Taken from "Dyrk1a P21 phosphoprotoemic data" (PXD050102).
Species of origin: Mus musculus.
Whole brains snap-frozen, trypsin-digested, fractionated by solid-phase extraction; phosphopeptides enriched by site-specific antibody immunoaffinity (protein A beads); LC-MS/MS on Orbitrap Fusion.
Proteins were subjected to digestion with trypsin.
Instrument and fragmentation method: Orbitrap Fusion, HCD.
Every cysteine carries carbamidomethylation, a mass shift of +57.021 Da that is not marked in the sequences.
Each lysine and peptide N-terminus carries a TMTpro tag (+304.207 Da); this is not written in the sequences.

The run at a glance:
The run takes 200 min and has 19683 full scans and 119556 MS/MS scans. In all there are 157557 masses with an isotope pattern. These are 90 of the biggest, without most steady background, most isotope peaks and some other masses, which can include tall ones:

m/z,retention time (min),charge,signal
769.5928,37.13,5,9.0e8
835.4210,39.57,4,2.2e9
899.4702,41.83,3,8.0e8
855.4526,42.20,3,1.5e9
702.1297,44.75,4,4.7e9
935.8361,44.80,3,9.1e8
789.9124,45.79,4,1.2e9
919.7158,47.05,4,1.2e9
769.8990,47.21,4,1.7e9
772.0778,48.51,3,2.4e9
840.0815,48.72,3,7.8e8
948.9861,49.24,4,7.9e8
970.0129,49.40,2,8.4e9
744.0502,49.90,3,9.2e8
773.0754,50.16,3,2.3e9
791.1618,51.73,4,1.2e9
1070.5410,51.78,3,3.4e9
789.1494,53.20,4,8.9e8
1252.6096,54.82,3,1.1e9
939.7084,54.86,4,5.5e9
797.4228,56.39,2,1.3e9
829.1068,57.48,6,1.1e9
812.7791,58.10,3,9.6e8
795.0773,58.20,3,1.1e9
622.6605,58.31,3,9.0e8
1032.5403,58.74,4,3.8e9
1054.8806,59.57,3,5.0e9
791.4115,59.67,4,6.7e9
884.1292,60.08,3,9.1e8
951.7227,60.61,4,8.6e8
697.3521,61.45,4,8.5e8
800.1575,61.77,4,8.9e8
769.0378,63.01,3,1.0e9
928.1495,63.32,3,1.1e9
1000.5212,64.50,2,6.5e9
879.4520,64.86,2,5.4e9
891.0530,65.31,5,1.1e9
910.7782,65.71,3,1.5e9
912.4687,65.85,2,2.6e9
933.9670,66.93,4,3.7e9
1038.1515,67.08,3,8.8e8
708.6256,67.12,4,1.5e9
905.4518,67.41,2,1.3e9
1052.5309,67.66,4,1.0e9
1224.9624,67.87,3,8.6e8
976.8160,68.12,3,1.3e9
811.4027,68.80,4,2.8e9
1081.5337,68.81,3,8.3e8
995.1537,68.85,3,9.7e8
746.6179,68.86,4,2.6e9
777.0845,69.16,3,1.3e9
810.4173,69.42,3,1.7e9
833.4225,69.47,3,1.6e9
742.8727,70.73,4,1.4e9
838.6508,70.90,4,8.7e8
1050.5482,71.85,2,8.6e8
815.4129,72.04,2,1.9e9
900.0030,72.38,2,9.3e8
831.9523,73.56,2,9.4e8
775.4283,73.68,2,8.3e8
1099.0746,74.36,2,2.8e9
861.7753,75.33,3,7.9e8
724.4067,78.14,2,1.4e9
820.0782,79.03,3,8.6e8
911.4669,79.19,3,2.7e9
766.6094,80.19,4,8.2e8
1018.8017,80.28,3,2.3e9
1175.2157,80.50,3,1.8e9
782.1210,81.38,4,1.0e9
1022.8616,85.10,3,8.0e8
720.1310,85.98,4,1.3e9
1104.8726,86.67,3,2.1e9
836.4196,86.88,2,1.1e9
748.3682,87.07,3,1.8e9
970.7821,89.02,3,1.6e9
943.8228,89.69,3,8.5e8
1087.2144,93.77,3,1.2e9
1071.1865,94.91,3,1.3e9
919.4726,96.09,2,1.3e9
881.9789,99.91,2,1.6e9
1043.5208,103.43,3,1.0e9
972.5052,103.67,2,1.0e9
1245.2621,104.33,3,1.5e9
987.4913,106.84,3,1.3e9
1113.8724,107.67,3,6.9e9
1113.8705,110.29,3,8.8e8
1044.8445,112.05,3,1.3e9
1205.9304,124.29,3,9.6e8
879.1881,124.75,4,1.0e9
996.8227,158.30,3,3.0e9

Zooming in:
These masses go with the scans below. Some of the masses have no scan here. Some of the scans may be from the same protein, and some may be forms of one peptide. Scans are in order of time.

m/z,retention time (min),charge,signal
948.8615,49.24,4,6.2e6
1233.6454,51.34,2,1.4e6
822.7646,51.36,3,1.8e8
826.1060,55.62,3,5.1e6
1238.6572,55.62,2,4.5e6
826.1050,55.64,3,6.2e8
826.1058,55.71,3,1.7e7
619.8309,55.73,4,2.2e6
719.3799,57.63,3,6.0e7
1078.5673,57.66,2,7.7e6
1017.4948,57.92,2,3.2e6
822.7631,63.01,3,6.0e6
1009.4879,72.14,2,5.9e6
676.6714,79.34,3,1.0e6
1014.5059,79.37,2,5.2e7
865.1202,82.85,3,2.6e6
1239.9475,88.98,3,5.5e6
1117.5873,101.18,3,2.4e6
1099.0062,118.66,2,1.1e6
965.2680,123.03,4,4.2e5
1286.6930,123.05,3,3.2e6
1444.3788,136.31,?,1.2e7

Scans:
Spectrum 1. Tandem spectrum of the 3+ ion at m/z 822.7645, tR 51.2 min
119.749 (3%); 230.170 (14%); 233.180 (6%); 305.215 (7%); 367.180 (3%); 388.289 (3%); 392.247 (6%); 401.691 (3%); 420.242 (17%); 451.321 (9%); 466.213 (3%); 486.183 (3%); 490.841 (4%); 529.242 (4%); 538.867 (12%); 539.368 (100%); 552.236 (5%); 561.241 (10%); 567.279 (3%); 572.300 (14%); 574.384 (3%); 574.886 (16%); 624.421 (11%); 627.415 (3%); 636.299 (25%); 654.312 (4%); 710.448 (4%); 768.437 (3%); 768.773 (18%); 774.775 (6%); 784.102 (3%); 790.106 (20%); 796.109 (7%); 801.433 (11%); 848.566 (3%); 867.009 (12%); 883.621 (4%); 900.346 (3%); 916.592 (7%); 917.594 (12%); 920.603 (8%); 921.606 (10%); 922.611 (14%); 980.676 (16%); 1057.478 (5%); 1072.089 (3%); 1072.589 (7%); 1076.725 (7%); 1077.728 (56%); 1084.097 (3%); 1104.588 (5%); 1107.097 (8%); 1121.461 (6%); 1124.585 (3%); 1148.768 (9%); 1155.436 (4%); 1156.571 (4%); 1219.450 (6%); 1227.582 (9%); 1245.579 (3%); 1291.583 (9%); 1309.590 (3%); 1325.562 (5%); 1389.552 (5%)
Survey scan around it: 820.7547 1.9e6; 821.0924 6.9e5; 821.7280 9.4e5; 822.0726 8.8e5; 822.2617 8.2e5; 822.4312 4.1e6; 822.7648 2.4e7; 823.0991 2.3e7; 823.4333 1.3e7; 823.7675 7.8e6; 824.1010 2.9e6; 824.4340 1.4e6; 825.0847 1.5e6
Best match: DM(+15.99)S(+79.97)PSEGDVAPPKK
Est. probability: 98%
Source protein: Capping protein inhibiting regulator of actin like (Cracdl, E9Q3M9)
Annotated peaks: 305.215 is cleaved tag, 392.247 is a1, 420.242 is b1, 451.321 is y1, 486.183 is internal PSEGD, 490.841 is y3 2+, 539.368 is y4 2+, 567.279 is b2, 574.886 is y5 2+, 624.421 is y6 2+, 627.415 is internal PPK, 636.299 is b3-H3PO4, 710.448 is y8 2+, 790.106 is prec-H3PO4 3+, 801.433 is prec-CH4SO 3+, 867.009 is y11 2+, 883.621 is y2, 900.346 is b5-H2O, 980.676 is y3, 1077.728 is y4, 1148.768 is y5, 1219.450 is b8, 1291.583 is b10-H3PO4, 1325.562 is b10-CH4SO, 1389.552 is b10

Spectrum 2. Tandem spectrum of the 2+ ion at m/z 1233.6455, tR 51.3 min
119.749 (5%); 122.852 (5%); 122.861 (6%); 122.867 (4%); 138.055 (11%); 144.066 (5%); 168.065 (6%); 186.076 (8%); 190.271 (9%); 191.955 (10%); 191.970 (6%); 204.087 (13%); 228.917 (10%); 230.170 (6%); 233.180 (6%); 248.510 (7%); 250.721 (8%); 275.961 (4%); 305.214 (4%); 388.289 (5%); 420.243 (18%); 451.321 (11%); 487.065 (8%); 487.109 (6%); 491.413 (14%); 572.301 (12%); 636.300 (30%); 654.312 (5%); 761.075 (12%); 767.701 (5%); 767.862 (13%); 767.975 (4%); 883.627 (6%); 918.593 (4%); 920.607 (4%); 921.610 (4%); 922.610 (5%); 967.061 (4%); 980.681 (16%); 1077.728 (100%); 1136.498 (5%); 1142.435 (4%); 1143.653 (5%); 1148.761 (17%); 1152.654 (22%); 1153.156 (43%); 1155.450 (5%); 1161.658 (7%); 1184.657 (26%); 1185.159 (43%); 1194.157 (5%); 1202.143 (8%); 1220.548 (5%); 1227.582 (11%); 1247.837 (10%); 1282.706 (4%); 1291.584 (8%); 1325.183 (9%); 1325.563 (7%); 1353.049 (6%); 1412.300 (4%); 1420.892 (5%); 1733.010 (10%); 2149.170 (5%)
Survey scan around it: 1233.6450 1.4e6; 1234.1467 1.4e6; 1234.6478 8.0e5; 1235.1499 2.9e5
Same neutral mass as scan 1, in a different charge state and at about the same time. The peaks in common include that scan's b1, y1, y2, y3, y4 and y5.
Best match: DM(+15.99)S(+79.97)PSEGDVAPPKK
Est. probability: 85%
Runners-up: DM(+15.99)SPS(+79.97)EGDVAPPKK, probability 10%
Source protein: Capping protein inhibiting regulator of actin like (Cracdl, E9Q3M9)
Annotated peaks for the leading candidate: 305.214 is cleaved tag, 420.243 is b1, 451.321 is y1, 636.300 is b3-H3PO4, 883.627 is y2, 980.681 is y3, 1077.728 is y4, 1148.761 is y5, 1155.450 is b8-CH4SO, 1184.657 is prec-H3PO4 2+, 1185.159 is prec-H3PO4 2+ isotope, 1220.548 is b9-H3PO4, 1247.837 is y6, 1291.584 is b10-H3PO4, 1325.563 is b10-CH4SO, 1733.010 is y11

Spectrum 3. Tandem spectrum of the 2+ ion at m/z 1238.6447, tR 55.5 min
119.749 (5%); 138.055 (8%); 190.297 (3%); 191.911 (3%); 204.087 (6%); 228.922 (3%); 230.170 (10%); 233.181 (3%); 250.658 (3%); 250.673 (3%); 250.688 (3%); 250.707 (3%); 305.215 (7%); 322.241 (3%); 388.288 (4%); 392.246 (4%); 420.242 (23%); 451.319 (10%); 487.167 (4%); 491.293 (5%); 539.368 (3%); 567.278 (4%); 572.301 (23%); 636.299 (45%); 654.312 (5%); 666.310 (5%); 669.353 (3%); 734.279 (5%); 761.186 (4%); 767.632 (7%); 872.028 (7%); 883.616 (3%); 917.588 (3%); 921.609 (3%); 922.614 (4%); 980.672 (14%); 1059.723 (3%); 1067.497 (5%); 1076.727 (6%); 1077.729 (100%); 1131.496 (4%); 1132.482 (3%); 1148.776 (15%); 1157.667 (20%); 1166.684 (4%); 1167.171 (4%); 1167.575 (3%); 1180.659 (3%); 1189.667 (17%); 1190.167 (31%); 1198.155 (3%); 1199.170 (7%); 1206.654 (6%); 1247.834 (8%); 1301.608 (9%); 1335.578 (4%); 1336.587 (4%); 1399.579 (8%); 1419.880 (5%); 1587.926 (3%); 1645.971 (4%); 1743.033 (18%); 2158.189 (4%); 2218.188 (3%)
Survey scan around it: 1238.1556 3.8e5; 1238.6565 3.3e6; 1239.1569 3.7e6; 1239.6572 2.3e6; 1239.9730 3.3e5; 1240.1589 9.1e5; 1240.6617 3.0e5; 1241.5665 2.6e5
Best match: DM(+15.99)S(+79.97)PPEGDVAPPKK
Est. probability: 90%
Source protein: Capping protein inhibiting regulator of actin like (Cracdl, E9Q3M9)
Annotated peaks: 305.215 is cleaved tag, 392.246 is a1, 420.242 is b1, 451.319 is y1, 567.278 is b2, 636.299 is b3-H3PO4, 734.279 is b3, 872.028 is y11 2+, 883.616 is y2, 980.672 is y3, 1059.723 is y4-H2O, 1077.729 is y4, 1131.496 is b8-H3PO4, 1148.776 is y5, 1189.667 is prec-H3PO4 2+, 1190.167 is prec-H3PO4 2+ isotope, 1206.654 is prec-CH4SO 2+, 1247.834 is y6, 1301.608 is b10-H3PO4, 1335.578 is b10-CH4SO, 1336.587 is b10-CH4SO isotope, 1399.579 is b10, 1419.880 is y8, 1645.971 is y10, 1743.033 is y11

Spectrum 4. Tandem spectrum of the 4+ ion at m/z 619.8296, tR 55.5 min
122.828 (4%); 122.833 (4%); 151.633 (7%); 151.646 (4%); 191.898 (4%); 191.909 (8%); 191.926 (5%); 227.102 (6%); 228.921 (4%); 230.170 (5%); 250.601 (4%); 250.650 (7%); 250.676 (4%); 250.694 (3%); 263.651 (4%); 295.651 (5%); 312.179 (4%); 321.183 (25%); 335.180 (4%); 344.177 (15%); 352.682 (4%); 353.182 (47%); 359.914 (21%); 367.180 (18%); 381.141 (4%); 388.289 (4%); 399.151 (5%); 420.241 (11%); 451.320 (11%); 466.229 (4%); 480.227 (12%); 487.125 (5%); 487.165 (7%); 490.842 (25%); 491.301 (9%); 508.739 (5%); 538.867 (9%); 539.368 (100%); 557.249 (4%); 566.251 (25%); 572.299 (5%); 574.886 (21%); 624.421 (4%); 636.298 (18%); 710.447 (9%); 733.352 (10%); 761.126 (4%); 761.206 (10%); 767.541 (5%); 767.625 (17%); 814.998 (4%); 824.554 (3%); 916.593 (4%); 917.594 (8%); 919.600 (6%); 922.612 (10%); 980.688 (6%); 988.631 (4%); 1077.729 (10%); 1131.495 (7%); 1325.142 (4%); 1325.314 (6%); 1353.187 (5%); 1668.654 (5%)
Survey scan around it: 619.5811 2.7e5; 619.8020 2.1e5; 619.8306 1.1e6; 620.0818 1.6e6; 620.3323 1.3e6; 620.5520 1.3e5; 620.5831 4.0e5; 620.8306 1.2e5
Same neutral mass as scan 3, at another charge and at about the same time. Recurring here: that scan's b1, y1 and y4.
Best match: DM(+15.99)S(+79.97)PPEGDVAPPKK
Est. probability: 99%
Source protein: Capping protein inhibiting regulator of actin like (Cracdl, E9Q3M9)
Annotated peaks: 359.914 is y4 3+, 399.151 is internal PEGD, 420.241 is b1, 451.320 is y1, 490.842 is y3 2+, 539.368 is y4 2+, 574.886 is y5 2+, 624.421 is y6 2+, 636.298 is b3-H3PO4, 710.447 is y8 2+, 733.352 is b4-H3PO4, 1077.729 is y4, 1131.495 is b8-H3PO4

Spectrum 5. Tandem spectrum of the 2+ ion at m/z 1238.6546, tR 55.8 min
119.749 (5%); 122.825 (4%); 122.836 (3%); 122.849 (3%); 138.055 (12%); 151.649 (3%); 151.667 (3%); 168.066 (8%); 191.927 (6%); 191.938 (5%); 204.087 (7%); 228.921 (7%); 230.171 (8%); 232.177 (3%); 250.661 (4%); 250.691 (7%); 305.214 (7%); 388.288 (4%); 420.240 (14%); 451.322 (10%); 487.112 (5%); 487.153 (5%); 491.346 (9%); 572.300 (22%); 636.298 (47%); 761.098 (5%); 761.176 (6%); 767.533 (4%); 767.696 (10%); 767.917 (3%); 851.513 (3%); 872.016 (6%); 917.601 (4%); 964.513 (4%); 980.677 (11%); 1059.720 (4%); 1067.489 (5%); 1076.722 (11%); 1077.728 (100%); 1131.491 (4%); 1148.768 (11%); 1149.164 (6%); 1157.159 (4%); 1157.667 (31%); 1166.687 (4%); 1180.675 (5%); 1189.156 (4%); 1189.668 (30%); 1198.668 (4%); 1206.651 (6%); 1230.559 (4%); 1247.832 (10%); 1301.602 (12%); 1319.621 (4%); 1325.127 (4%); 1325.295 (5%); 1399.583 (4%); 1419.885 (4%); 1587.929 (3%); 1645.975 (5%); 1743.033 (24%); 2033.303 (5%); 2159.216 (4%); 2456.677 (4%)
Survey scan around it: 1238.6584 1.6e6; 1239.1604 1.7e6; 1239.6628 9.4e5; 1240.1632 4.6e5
The same neutral mass as scan 4, in a different charge state and at about the same time. Recurring here: that scan's b1, y1 and y4.
Best match: DM(+15.99)S(+79.97)PPEGDVAPPKK
Est. probability: 99%
Source protein: Capping protein inhibiting regulator of actin like (Cracdl, E9Q3M9)
Annotated peaks: 305.214 is cleaved tag, 420.240 is b1, 451.322 is y1, 636.298 is b3-H3PO4, 872.016 is y11 2+, 964.513 is b13-H3PO4 2+, 980.677 is y3, 1059.720 is y4-H2O, 1077.728 is y4, 1131.491 is b8-H3PO4, 1148.768 is y5, 1189.668 is prec-H3PO4 2+, 1206.651 is prec-CH4SO 2+, 1230.559 is b9-H3PO4, 1247.832 is y6, 1301.602 is b10-H3PO4, 1399.583 is b10, 1419.885 is y8, 1645.975 is y10, 1743.033 is y11

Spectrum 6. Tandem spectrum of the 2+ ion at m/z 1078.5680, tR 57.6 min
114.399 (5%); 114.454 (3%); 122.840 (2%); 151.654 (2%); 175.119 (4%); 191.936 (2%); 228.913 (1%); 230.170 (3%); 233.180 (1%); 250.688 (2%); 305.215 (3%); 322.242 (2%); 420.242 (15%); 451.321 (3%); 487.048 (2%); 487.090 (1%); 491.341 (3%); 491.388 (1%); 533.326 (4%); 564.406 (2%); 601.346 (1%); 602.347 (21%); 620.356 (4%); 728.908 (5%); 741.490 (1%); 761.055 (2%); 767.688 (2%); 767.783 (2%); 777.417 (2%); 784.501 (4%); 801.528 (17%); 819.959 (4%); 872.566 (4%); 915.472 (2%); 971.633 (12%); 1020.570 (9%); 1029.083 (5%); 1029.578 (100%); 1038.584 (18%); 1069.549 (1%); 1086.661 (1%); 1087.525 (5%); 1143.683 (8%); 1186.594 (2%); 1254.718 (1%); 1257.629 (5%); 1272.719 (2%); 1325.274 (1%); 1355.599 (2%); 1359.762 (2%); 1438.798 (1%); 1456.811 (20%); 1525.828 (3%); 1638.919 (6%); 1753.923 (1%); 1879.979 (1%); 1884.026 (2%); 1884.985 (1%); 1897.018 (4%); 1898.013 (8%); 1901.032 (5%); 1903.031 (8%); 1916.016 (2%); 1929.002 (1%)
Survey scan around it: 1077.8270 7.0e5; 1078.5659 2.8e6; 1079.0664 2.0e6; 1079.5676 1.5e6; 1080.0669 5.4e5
Best match: DLS(+79.97)PSEGDVAPPKR
Est. probability: 99%
Source protein: Capping protein inhibiting regulator of actin like (Cracdl, E9Q3M9)
Annotated peaks: 175.119 is y1, 305.215 is cleaved tag, 420.242 is b1, 533.326 is b2, 602.347 is b3-H3PO4, 728.908 is y11 2+, 784.501 is y4-NH3, 801.528 is y4, 819.959 is y13-H3PO4 2+, 872.566 is y5, 915.472 is b6-H3PO4, 971.633 is y6, 1029.578 is prec-H3PO4 2+, 1086.661 is y7, 1087.525 is b8-H3PO4, 1143.683 is y8, 1186.594 is b9-H3PO4, 1254.718 is y9-H2O, 1257.629 is b10-H3PO4, 1272.719 is y9, 1355.599 is b10, 1359.762 is y10, 1438.798 is y11-H2O, 1456.811 is y11, 1525.828 is y12-H3PO4, 1638.919 is y13-H3PO4, 1884.026 is b13-H3PO4

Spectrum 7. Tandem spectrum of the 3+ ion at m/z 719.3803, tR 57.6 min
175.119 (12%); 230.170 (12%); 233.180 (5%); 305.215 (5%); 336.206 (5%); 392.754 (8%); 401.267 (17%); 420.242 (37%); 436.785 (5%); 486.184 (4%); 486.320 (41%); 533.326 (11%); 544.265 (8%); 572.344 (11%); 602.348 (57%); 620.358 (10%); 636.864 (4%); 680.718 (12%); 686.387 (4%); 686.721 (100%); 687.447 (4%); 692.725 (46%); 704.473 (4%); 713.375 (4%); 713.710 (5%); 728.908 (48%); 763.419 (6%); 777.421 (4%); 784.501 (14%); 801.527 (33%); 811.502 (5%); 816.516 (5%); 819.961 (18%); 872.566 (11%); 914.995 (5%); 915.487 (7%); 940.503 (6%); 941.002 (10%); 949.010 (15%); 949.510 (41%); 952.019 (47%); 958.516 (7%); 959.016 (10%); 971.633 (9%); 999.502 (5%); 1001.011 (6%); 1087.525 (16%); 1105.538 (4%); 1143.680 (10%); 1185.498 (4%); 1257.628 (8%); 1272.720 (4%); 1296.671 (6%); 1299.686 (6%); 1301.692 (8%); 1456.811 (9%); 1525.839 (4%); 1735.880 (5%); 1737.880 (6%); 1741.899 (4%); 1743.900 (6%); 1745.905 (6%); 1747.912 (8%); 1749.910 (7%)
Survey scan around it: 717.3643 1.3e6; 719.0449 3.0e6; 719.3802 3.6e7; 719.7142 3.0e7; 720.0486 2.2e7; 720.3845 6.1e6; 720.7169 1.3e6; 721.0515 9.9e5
Same neutral mass as scan 6, at another charge and at about the same time. Shared peaks include scan 6's y1, y4, y5, y6, y8, y9, y11 and y11 2+.
Best match: DLS(+79.97)PSEGDVAPPKR
Est. probability: 98%
Source protein: Capping protein inhibiting regulator of actin like (Cracdl, E9Q3M9)
Annotated peaks: 175.119 is y1, 305.215 is cleaved tag, 392.754 is y4-NH3 2+, 401.267 is y4 2+, 420.242 is b1, 436.785 is y5 2+, 486.184 is internal PSEGD, 486.320 is y6 2+, 533.326 is b2, 572.344 is y8 2+, 602.348 is b3-H3PO4, 636.864 is y9 2+, 686.721 is prec-H3PO4 3+, 687.447 is y3-NH3, 704.473 is y3, 713.375 is prec-H2O 3+, 713.710 is prec-NH3 3+, 728.908 is y11 2+, 763.419 is y12-H3PO4 2+, 784.501 is y4-NH3, 801.527 is y4, 819.961 is y13-H3PO4 2+, 872.566 is y5, 971.633 is y6, 1087.525 is b8-H3PO4, 1143.680 is y8, 1185.498 is b8, 1257.628 is b10-H3PO4, 1272.720 is y9, 1456.811 is y11, 1525.839 is y12-H3PO4

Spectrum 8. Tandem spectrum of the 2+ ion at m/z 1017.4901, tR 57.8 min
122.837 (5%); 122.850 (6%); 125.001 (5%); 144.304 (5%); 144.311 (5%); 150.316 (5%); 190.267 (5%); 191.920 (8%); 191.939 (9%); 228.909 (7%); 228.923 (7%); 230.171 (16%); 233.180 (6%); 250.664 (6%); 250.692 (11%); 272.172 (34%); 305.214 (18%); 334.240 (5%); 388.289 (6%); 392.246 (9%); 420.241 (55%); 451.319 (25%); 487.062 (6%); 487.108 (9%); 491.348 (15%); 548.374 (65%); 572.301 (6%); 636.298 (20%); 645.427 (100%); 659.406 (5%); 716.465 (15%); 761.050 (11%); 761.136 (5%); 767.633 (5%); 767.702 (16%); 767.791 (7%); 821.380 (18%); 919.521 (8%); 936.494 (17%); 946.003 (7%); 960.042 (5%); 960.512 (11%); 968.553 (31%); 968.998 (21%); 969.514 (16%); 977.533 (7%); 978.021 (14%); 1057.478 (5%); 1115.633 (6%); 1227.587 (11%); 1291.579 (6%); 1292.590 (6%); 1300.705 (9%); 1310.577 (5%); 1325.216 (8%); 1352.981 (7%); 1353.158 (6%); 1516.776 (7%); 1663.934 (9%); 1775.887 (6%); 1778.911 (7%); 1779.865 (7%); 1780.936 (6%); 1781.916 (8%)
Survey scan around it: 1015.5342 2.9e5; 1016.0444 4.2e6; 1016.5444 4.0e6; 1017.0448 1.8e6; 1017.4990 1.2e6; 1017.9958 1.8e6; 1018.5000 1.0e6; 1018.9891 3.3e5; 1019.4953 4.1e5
Against scan 1, this peptide measures about 432.31 Da lighter. The peaks in common include scan 1's b1 and y1. Moved by the same mass: scan 1's y3 to 548.374 (y2 here), y4 to 645.427 (y3 here), y5 to 716.465 (y4 here).
Best match: DM(+15.99)S(+79.97)PSEGDVAPPK
Est. probability: 98%
Source protein: Capping protein inhibiting regulator of actin like (Cracdl, E9Q3M9)
Annotated peaks: 305.214 is cleaved tag, 392.246 is a1, 420.241 is b1, 451.319 is y1, 548.374 is y2, 636.298 is b3-H3PO4, 645.427 is y3, 716.465 is y4, 1291.579 is b10-H3PO4, 1292.590 is b10-H3PO4 isotope, 1300.705 is y10, 1516.776 is y12-H3PO4

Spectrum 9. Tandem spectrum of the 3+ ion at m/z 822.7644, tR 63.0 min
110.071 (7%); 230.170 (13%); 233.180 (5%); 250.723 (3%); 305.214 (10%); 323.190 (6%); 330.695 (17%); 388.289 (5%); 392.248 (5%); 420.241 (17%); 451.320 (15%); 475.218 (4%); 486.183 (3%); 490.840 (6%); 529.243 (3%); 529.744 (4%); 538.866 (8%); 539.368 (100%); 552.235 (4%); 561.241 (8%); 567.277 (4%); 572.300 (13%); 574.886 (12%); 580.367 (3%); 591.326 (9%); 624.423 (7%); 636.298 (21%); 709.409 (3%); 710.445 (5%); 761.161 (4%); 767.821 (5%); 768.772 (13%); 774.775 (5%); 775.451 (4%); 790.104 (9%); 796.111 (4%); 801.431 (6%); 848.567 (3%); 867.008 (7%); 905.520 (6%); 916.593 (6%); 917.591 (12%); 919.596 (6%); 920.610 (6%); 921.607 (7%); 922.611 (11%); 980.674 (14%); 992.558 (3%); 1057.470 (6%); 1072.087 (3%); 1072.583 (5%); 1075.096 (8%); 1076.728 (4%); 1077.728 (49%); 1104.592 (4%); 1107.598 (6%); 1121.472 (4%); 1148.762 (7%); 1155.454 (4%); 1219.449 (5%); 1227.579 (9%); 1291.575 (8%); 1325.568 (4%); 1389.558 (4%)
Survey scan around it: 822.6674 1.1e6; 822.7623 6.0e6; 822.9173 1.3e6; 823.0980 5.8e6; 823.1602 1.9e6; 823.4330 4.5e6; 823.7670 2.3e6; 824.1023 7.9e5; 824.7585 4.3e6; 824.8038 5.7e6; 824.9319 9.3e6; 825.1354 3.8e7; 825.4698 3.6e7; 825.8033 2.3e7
Same precursor as scan 1, but 12 min later. The peaks in common include scan 1's y3 2+, y4, y4 2+, y5, y5 2+, y6 2+, y8 2+ and y11 2+.
Best match: DM(+15.99)S(+79.97)PSEGDVAPPKK
Est. probability: 98%
Source protein: Capping protein inhibiting regulator of actin like (Cracdl, E9Q3M9)
Annotated peaks: 305.214 is cleaved tag, 392.248 is a1, 420.241 is b1, 451.320 is y1, 486.183 is internal PSEGD, 490.840 is y3 2+, 539.368 is y4 2+, 567.277 is b2, 574.886 is y5 2+, 624.423 is y6 2+, 636.298 is b3-H3PO4, 710.445 is y8 2+, 790.104 is prec-H3PO4 3+, 801.431 is prec-CH4SO 3+, 867.008 is y11 2+, 980.674 is y3, 1077.728 is y4, 1121.472 is b8-H3PO4, 1148.762 is y5, 1155.454 is b8-CH4SO, 1219.449 is b8, 1291.575 is b10-H3PO4, 1389.558 is b10

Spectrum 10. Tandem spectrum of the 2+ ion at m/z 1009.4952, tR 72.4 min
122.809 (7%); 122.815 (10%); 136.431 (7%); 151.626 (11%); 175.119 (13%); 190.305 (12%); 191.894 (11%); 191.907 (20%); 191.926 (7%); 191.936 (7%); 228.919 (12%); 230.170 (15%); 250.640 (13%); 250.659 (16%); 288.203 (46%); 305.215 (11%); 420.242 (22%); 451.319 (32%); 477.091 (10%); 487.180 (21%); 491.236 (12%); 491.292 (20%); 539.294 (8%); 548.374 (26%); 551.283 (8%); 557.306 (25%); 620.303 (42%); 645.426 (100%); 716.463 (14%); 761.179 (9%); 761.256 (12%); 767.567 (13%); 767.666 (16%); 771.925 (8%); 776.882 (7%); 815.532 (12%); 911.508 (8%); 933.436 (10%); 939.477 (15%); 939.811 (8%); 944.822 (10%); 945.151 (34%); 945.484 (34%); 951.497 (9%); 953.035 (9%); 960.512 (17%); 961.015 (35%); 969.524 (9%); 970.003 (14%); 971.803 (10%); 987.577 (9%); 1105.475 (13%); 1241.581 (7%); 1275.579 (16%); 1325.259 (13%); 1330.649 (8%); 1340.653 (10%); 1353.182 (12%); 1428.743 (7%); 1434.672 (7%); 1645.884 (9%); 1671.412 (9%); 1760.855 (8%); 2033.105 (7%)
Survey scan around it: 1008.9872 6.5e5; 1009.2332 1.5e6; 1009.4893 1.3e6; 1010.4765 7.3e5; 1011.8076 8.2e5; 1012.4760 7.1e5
Compared with scan 8, this peptide measures about 15.99 Da lighter. Recurring here: that scan's b1, y1, y2, y3 and y4.
Best match: DMS(+79.97)PSEGDVAPPK
Est. probability: 98%
Source protein: Capping protein inhibiting regulator of actin like (Cracdl, E9Q3M9)
Annotated peaks: 305.215 is cleaved tag, 420.242 is b1, 451.319 is y1, 548.374 is y2, 551.283 is b2, 620.303 is b3-H3PO4, 645.426 is y3, 716.463 is y4, 815.532 is y5, 933.436 is b6-H3PO4, 960.512 is prec-H3PO4 2+, 961.015 is prec-H3PO4 2+ isotope, 987.577 is y7, 1105.475 is b8-H3PO4, 1275.579 is b10-H3PO4

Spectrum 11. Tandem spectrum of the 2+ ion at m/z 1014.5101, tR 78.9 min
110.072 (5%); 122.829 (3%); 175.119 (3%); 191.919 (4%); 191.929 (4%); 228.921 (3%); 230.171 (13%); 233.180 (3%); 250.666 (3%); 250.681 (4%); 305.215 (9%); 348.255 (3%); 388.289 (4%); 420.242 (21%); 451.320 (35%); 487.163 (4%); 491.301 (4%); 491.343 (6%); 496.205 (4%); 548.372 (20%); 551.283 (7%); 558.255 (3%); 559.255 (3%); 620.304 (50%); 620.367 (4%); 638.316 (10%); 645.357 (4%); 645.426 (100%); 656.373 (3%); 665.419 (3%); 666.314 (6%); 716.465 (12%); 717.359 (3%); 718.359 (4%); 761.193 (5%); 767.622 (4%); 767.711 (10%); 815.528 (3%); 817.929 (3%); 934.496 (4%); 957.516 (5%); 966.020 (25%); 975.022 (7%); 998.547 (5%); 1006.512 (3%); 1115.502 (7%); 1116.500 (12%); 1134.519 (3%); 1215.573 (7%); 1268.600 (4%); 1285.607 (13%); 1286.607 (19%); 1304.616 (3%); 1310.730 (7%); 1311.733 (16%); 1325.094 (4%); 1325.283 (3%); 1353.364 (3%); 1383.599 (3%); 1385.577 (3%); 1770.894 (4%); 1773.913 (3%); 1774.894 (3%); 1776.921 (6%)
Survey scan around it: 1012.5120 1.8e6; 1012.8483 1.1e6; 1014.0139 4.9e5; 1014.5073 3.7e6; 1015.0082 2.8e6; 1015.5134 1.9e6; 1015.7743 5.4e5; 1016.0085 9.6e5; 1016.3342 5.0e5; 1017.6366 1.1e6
Best match: DMS(+79.97)PPEGDVAPPK
Est. probability: 99%
Source protein: Capping protein inhibiting regulator of actin like (Cracdl, E9Q3M9)
Annotated peaks: 305.215 is cleaved tag, 420.242 is b1, 451.320 is y1, 496.205 is internal PPEGD, 548.372 is y2, 551.283 is b2, 620.304 is b3-H3PO4, 645.426 is y3, 716.465 is y4, 717.359 is b4-H3PO4, 815.528 is y5, 1115.502 is b8-H3PO4, 1285.607 is b10-H3PO4, 1286.607 is b10-H3PO4 isotope, 1310.730 is y10

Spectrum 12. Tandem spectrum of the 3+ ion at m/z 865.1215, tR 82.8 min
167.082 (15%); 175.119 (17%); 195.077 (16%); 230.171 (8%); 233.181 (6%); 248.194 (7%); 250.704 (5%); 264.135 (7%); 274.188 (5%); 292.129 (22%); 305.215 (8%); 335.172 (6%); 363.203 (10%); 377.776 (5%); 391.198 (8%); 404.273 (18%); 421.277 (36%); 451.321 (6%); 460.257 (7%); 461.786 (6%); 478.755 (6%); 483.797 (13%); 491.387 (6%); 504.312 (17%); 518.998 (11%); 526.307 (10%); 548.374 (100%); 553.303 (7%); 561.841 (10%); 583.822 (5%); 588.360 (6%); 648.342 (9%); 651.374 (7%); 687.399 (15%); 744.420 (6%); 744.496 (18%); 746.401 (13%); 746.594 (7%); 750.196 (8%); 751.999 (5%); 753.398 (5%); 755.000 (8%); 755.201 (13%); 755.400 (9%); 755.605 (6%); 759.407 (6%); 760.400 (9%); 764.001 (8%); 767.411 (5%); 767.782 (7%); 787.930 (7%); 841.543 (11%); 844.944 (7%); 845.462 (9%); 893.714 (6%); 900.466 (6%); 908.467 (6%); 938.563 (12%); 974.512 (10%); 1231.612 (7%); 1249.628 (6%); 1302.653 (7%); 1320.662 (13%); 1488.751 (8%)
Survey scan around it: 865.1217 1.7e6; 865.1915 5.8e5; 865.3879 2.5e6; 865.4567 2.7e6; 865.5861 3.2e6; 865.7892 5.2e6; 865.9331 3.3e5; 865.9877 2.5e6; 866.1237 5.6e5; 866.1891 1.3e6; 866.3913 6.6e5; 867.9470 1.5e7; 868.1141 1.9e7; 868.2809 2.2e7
Best match: PEGVGTESSTAPAPS(+79.97)PPVPK
Est. probability: 99%
Source protein: Capping protein inhibiting regulator of actin like (Cracdl, E9Q3M9)
Annotated peaks: 305.215 is cleaved tag, 421.277 is y5 2+, 451.321 is y1, 504.312 is y7-H3PO4 2+, 548.374 is y2, 553.303 is y7 2+, 588.360 is y9-H3PO4 2+, 687.399 is b4, 744.420 is b5, 744.496 is y4, 841.543 is y5, 845.462 is b6, 974.512 is b7, 1231.612 is b10-H2O, 1249.628 is b10, 1302.653 is b11-H2O, 1320.662 is b11, 1488.751 is b13

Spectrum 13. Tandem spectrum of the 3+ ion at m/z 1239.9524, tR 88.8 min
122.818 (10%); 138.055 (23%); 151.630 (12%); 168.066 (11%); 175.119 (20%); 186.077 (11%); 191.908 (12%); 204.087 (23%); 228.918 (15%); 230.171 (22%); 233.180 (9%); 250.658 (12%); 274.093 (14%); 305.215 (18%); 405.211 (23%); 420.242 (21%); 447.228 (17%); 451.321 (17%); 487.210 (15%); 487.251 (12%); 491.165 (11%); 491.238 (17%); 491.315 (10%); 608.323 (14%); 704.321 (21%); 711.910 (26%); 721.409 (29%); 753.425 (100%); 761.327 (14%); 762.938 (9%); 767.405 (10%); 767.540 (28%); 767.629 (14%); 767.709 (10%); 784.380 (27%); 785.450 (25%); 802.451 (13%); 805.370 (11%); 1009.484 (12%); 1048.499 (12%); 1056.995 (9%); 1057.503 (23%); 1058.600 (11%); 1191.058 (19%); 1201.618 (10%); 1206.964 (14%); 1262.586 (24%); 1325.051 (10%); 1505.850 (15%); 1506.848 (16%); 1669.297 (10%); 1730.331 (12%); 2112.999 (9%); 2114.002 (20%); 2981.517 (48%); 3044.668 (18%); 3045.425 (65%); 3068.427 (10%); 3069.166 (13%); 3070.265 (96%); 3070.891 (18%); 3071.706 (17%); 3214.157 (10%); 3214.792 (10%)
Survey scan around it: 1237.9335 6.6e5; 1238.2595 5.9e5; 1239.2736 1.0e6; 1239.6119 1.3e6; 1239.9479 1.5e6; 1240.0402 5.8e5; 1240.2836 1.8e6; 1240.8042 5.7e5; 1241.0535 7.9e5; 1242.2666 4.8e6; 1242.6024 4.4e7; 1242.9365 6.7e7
Best match: DTSLPKGDT(+79.97)PPPETITDTNLETPSDTER with an M+2 precursor
Est. probability: 90%
Source protein: Capping protein inhibiting regulator of actin like (Cracdl, E9Q3M9)
Annotated peaks: 175.119 is y1, 305.215 is cleaved tag, 405.211 is y3, 420.242 is b1, 608.323 is b3, 704.321 is y6, 711.910 is b8 2+, 721.409 is b4, 753.425 is b9-H3PO4 2+, 805.370 is y7, 1048.499 is y19-NH3 2+, 1056.995 is y19 2+, 1057.503 is y19 2+ isotope, 1262.586 is y11, 1505.850 is b9-H3PO4, 1506.848 is b9-H3PO4 isotope, 2112.999 is y19, 2114.002 is y19 isotope

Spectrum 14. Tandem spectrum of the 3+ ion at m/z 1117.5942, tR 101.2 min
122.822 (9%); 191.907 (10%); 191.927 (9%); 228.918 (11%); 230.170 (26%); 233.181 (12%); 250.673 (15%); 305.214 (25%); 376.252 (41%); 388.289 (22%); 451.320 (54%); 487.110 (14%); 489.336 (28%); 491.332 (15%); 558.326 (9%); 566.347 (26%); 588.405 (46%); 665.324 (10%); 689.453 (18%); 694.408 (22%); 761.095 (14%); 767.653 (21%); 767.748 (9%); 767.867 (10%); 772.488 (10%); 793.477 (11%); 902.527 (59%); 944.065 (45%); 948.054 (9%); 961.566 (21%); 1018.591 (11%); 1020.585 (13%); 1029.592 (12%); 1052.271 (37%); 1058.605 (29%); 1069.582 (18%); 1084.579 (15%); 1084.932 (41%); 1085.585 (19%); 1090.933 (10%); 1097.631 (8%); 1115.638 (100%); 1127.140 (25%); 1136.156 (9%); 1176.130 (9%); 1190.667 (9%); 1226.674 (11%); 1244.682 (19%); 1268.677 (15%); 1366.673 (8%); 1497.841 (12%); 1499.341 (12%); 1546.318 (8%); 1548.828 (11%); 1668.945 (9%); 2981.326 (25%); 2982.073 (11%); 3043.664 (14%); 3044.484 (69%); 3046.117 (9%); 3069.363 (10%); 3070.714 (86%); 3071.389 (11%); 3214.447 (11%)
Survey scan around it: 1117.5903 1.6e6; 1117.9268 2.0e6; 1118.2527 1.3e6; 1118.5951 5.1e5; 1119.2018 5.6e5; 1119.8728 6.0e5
Best match: ALVTSGS(+79.97)PAES(+79.97)PLKEPGPAVQDK
Est. probability: 80%
Runners-up: ALVTS(+79.97)GSPAES(+79.97)PLKEPGPAVQDK, probability 20%
Source protein: Capping protein inhibiting regulator of actin like (Cracdl, E9Q3M9)
Annotated peaks for the leading candidate: 305.214 is cleaved tag, 376.252 is b1, 451.320 is y1, 489.336 is b2, 558.326 is y8 2+, 566.347 is y2, 588.405 is b3, 689.453 is b4, 694.408 is y3, 772.488 is internal PLKE, 793.477 is y4, 902.527 is b7-H3PO4, 944.065 is y12 2+, 961.566 is y6, 1018.591 is y7, 1069.582 is b15-H3PO4 2+, 1084.932 is prec-H3PO4 3+, 1097.631 is y8-H2O, 1115.638 is y8, 1127.140 is y16-H3PO4 2+, 1176.130 is y16 2+, 1226.674 is y9-H2O, 1244.682 is y9

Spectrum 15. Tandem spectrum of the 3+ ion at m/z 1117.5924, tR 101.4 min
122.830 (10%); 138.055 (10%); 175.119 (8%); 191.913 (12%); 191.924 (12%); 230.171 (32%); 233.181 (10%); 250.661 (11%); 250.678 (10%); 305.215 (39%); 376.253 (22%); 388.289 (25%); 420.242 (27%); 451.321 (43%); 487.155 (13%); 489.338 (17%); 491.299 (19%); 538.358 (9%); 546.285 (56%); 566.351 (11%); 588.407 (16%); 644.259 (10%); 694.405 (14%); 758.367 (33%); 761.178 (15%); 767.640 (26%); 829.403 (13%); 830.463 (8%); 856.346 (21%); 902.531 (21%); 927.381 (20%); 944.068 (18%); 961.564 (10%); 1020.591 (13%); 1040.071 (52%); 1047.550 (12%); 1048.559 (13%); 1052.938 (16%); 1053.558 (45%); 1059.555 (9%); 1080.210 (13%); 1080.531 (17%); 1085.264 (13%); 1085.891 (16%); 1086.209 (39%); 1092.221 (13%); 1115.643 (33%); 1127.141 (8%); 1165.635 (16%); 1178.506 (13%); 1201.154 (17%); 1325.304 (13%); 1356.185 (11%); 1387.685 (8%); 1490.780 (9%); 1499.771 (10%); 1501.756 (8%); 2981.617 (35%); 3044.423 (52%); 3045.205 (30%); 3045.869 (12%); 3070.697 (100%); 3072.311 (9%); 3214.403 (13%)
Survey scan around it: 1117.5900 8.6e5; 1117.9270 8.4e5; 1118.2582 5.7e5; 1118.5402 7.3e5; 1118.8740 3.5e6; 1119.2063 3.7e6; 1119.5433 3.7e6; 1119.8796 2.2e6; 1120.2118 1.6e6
Best match: ALVTSGS(+79.97)PAES(+79.97)PLKEPGPAVQDK
Est. probability: 60%
Runners-up: ALVTS(+79.97)GSPAES(+79.97)PLKEPGPAVQDK, probability 15%; ALVT(+79.97)SGSPAES(+79.97)PLKEPGPAVQDK, probability 10%
Source protein: Capping protein inhibiting regulator of actin like (Cracdl, E9Q3M9)
Annotated peaks for the leading candidate: 305.215 is cleaved tag, 376.253 is b1, 451.321 is y1, 489.338 is b2, 566.351 is y2, 588.407 is b3, 694.405 is y3, 902.531 is b7-H3PO4, 944.068 is y12 2+, 961.564 is y6, 1115.643 is y8, 1127.141 is y16-H3PO4 2+

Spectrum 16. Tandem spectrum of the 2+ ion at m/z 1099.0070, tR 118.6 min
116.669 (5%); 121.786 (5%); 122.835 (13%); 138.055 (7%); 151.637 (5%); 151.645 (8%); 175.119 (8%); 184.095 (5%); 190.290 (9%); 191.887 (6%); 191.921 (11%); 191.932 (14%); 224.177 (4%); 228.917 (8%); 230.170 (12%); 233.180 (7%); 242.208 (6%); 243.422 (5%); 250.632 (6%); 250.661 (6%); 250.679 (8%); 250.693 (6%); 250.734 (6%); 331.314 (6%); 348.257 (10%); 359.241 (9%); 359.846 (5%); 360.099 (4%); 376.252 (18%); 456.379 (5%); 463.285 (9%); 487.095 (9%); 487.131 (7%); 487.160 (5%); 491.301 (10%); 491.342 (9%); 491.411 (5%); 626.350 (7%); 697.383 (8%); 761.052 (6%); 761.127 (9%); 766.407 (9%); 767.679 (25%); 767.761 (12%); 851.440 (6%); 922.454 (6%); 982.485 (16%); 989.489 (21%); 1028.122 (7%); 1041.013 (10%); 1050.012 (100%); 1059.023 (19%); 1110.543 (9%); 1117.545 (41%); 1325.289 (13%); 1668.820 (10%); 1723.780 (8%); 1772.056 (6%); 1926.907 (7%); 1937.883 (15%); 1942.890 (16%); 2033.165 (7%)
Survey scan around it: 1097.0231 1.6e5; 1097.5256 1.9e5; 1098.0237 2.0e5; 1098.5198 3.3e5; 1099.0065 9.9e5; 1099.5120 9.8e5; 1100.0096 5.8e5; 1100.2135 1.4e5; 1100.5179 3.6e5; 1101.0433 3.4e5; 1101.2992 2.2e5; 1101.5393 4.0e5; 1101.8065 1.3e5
Best match: ASYAS(+79.97)TDQPSWMELAR
Est. probability: 85%
Runners-up: ASYAST(+79.97)DQPSWMELAR, probability 15%
Source protein: Capping protein inhibiting regulator of actin like (Cracdl, E9Q3M9)
Annotated peaks for the leading candidate: 175.119 is y1, 348.257 is a1, 359.241 is y3, 376.252 is b1, 463.285 is b2, 626.350 is b3, 697.383 is b4, 766.407 is b5-H3PO4, 982.485 is b7-H3PO4, 989.489 is y8, 1050.012 is prec-H3PO4 2+, 1110.543 is b8-H3PO4, 1117.545 is y9, 1723.780 is y15-H3PO4

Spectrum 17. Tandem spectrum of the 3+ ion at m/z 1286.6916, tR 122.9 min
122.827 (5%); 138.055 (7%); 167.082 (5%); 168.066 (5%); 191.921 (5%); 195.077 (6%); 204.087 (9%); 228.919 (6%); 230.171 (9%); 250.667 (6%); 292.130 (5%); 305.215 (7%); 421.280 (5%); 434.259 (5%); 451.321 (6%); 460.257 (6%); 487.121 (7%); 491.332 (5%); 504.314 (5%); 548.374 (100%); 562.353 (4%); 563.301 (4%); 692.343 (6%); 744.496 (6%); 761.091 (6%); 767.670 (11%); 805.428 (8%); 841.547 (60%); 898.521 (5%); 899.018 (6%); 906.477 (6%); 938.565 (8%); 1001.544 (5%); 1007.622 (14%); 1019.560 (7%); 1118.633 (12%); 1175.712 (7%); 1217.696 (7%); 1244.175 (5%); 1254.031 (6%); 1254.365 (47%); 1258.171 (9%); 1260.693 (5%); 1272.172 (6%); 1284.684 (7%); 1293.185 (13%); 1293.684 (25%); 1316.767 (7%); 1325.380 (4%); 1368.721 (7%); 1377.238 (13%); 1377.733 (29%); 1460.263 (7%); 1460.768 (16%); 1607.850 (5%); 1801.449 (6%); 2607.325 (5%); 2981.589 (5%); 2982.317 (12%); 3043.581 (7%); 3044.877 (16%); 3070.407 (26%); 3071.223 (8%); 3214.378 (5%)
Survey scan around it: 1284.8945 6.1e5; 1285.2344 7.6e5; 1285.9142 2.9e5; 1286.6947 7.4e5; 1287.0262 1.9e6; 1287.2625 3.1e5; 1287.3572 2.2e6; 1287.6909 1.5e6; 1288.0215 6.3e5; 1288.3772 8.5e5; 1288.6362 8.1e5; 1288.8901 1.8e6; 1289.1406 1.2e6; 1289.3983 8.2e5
Compared with scan 12, the neutral mass is about 1264.71 Da heavier. The peaks in common include scan 12's y1, y2, y4, y5 and y5 2+.
Best match: EEELTLVVVPRPEGVGTESSTAPAPS(+79.97)PPVPK
Est. probability: 99%
Source protein: Capping protein inhibiting regulator of actin like (Cracdl, E9Q3M9)
Annotated peaks: 305.215 is cleaved tag, 421.280 is y5 2+, 434.259 is b1, 451.321 is y1, 504.314 is y7-H3PO4 2+, 548.374 is y2, 563.301 is b2, 692.343 is b3, 744.496 is y4, 805.428 is b4, 841.547 is y5, 906.477 is b5, 1001.544 is b6-H2O, 1007.622 is y7-H3PO4, 1019.560 is b6, 1118.633 is b7, 1175.712 is y9-H3PO4, 1217.696 is b8, 1254.031 is prec-H3PO4 3+, 1284.684 is b22-NH3 2+, 1293.185 is b22 2+, 1293.684 is b22 2+ isotope, 1316.767 is b9, 1368.721 is b24-NH3 2+, 1377.238 is b24 2+, 1377.733 is b24 2+ isotope, 1460.263 is b26-H3PO4 2+, 1460.768 is b26-H3PO4 2+ isotope

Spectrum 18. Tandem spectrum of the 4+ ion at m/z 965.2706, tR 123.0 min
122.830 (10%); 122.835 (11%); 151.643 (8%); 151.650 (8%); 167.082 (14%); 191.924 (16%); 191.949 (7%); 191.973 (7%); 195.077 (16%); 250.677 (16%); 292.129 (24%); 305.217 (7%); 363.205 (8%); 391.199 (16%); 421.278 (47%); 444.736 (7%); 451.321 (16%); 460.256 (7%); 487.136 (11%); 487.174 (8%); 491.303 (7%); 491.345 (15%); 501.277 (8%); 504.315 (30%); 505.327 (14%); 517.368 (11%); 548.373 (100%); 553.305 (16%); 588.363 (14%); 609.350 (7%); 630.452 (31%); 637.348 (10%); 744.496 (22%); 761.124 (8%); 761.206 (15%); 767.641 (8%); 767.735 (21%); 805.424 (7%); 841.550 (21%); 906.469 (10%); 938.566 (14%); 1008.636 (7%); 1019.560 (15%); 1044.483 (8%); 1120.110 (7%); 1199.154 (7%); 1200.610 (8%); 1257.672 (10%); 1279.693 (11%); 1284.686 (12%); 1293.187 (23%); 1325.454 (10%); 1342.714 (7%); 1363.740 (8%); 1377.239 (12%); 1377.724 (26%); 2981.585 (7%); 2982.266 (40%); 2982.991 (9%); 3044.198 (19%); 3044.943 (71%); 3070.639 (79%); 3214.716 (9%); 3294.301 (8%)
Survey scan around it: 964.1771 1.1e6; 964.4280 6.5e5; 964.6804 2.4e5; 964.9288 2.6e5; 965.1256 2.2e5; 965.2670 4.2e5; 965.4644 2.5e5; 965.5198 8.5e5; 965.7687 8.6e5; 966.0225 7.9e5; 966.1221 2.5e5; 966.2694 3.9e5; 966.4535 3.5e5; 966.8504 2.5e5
Same neutral mass as scan 17, at another charge and at about the same time. Shared peaks include scan 17's b6, b22 2+, b24 2+, y1, y2, y4, y5 and y5 2+.
Best match: EEELTLVVVPRPEGVGTESSTAPAPS(+79.97)PPVPK
Est. probability: 90%
Source protein: Capping protein inhibiting regulator of actin like (Cracdl, E9Q3M9)
Annotated peaks: 305.217 is cleaved tag, 421.278 is y5 2+, 451.321 is y1, 504.315 is y7-H3PO4 2+, 548.373 is y2, 553.305 is y7 2+, 588.363 is y9-H3PO4 2+, 637.348 is y9 2+, 744.496 is y4, 805.424 is b4, 841.550 is y5, 906.469 is b5, 1019.560 is b6, 1120.110 is b18 2+, 1257.672 is b21 2+, 1284.686 is b22-NH3 2+, 1293.187 is b22 2+, 1377.239 is b24 2+

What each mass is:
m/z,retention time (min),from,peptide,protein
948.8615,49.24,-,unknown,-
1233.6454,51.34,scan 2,DM(+15.99)S(+79.97)PSEGDVAPPKK (site uncertain),Cracdl
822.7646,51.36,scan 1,DM(+15.99)S(+79.97)PSEGDVAPPKK,Cracdl
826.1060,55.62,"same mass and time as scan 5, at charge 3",DM(+15.99)S(+79.97)PPEGDVAPPKK,Cracdl
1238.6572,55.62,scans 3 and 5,DM(+15.99)S(+79.97)PPEGDVAPPKK,Cracdl
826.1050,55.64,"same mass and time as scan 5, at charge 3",DM(+15.99)S(+79.97)PPEGDVAPPKK,Cracdl
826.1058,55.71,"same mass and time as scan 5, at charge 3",DM(+15.99)S(+79.97)PPEGDVAPPKK,Cracdl
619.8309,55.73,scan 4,DM(+15.99)S(+79.97)PPEGDVAPPKK,Cracdl
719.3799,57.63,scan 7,DLS(+79.97)PSEGDVAPPKR,Cracdl
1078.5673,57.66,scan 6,DLS(+79.97)PSEGDVAPPKR,Cracdl
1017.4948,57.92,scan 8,DM(+15.99)S(+79.97)PSEGDVAPPK,Cracdl
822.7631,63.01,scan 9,DM(+15.99)S(+79.97)PSEGDVAPPKK,Cracdl
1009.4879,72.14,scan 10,DMS(+79.97)PSEGDVAPPK,Cracdl
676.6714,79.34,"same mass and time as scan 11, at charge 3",DMS(+79.97)PPEGDVAPPK,Cracdl
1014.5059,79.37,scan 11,DMS(+79.97)PPEGDVAPPK,Cracdl
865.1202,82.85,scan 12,PEGVGTESSTAPAPS(+79.97)PPVPK,Cracdl
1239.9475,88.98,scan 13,DTSLPKGDT(+79.97)PPPETITDTNLETPSDTER with an M+2 precursor,Cracdl
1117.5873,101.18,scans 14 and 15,ALVTSGS(+79.97)PAES(+79.97)PLKEPGPAVQDK (site uncertain),Cracdl
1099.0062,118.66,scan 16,ASYAS(+79.97)TDQPSWMELAR (site uncertain),Cracdl
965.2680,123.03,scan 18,EEELTLVVVPRPEGVGTESSTAPAPS(+79.97)PPVPK,Cracdl
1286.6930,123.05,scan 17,EEELTLVVVPRPEGVGTESSTAPAPS(+79.97)PPVPK,Cracdl
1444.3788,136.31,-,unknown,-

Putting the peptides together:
- Scans 1, 2, 3, 4, 5, 6, 7, 8, 9, 10, 11, 12, 13, 14, 15, 16, 17 and 18: 10 peptides of Capping protein inhibiting regulator of actin like (Cracdl, E9Q3M9). These scans cover residues 505-518, 568-581, 610-623, 652-679, 687-717, 724-746 and 1146-1161 of its 1175 residues.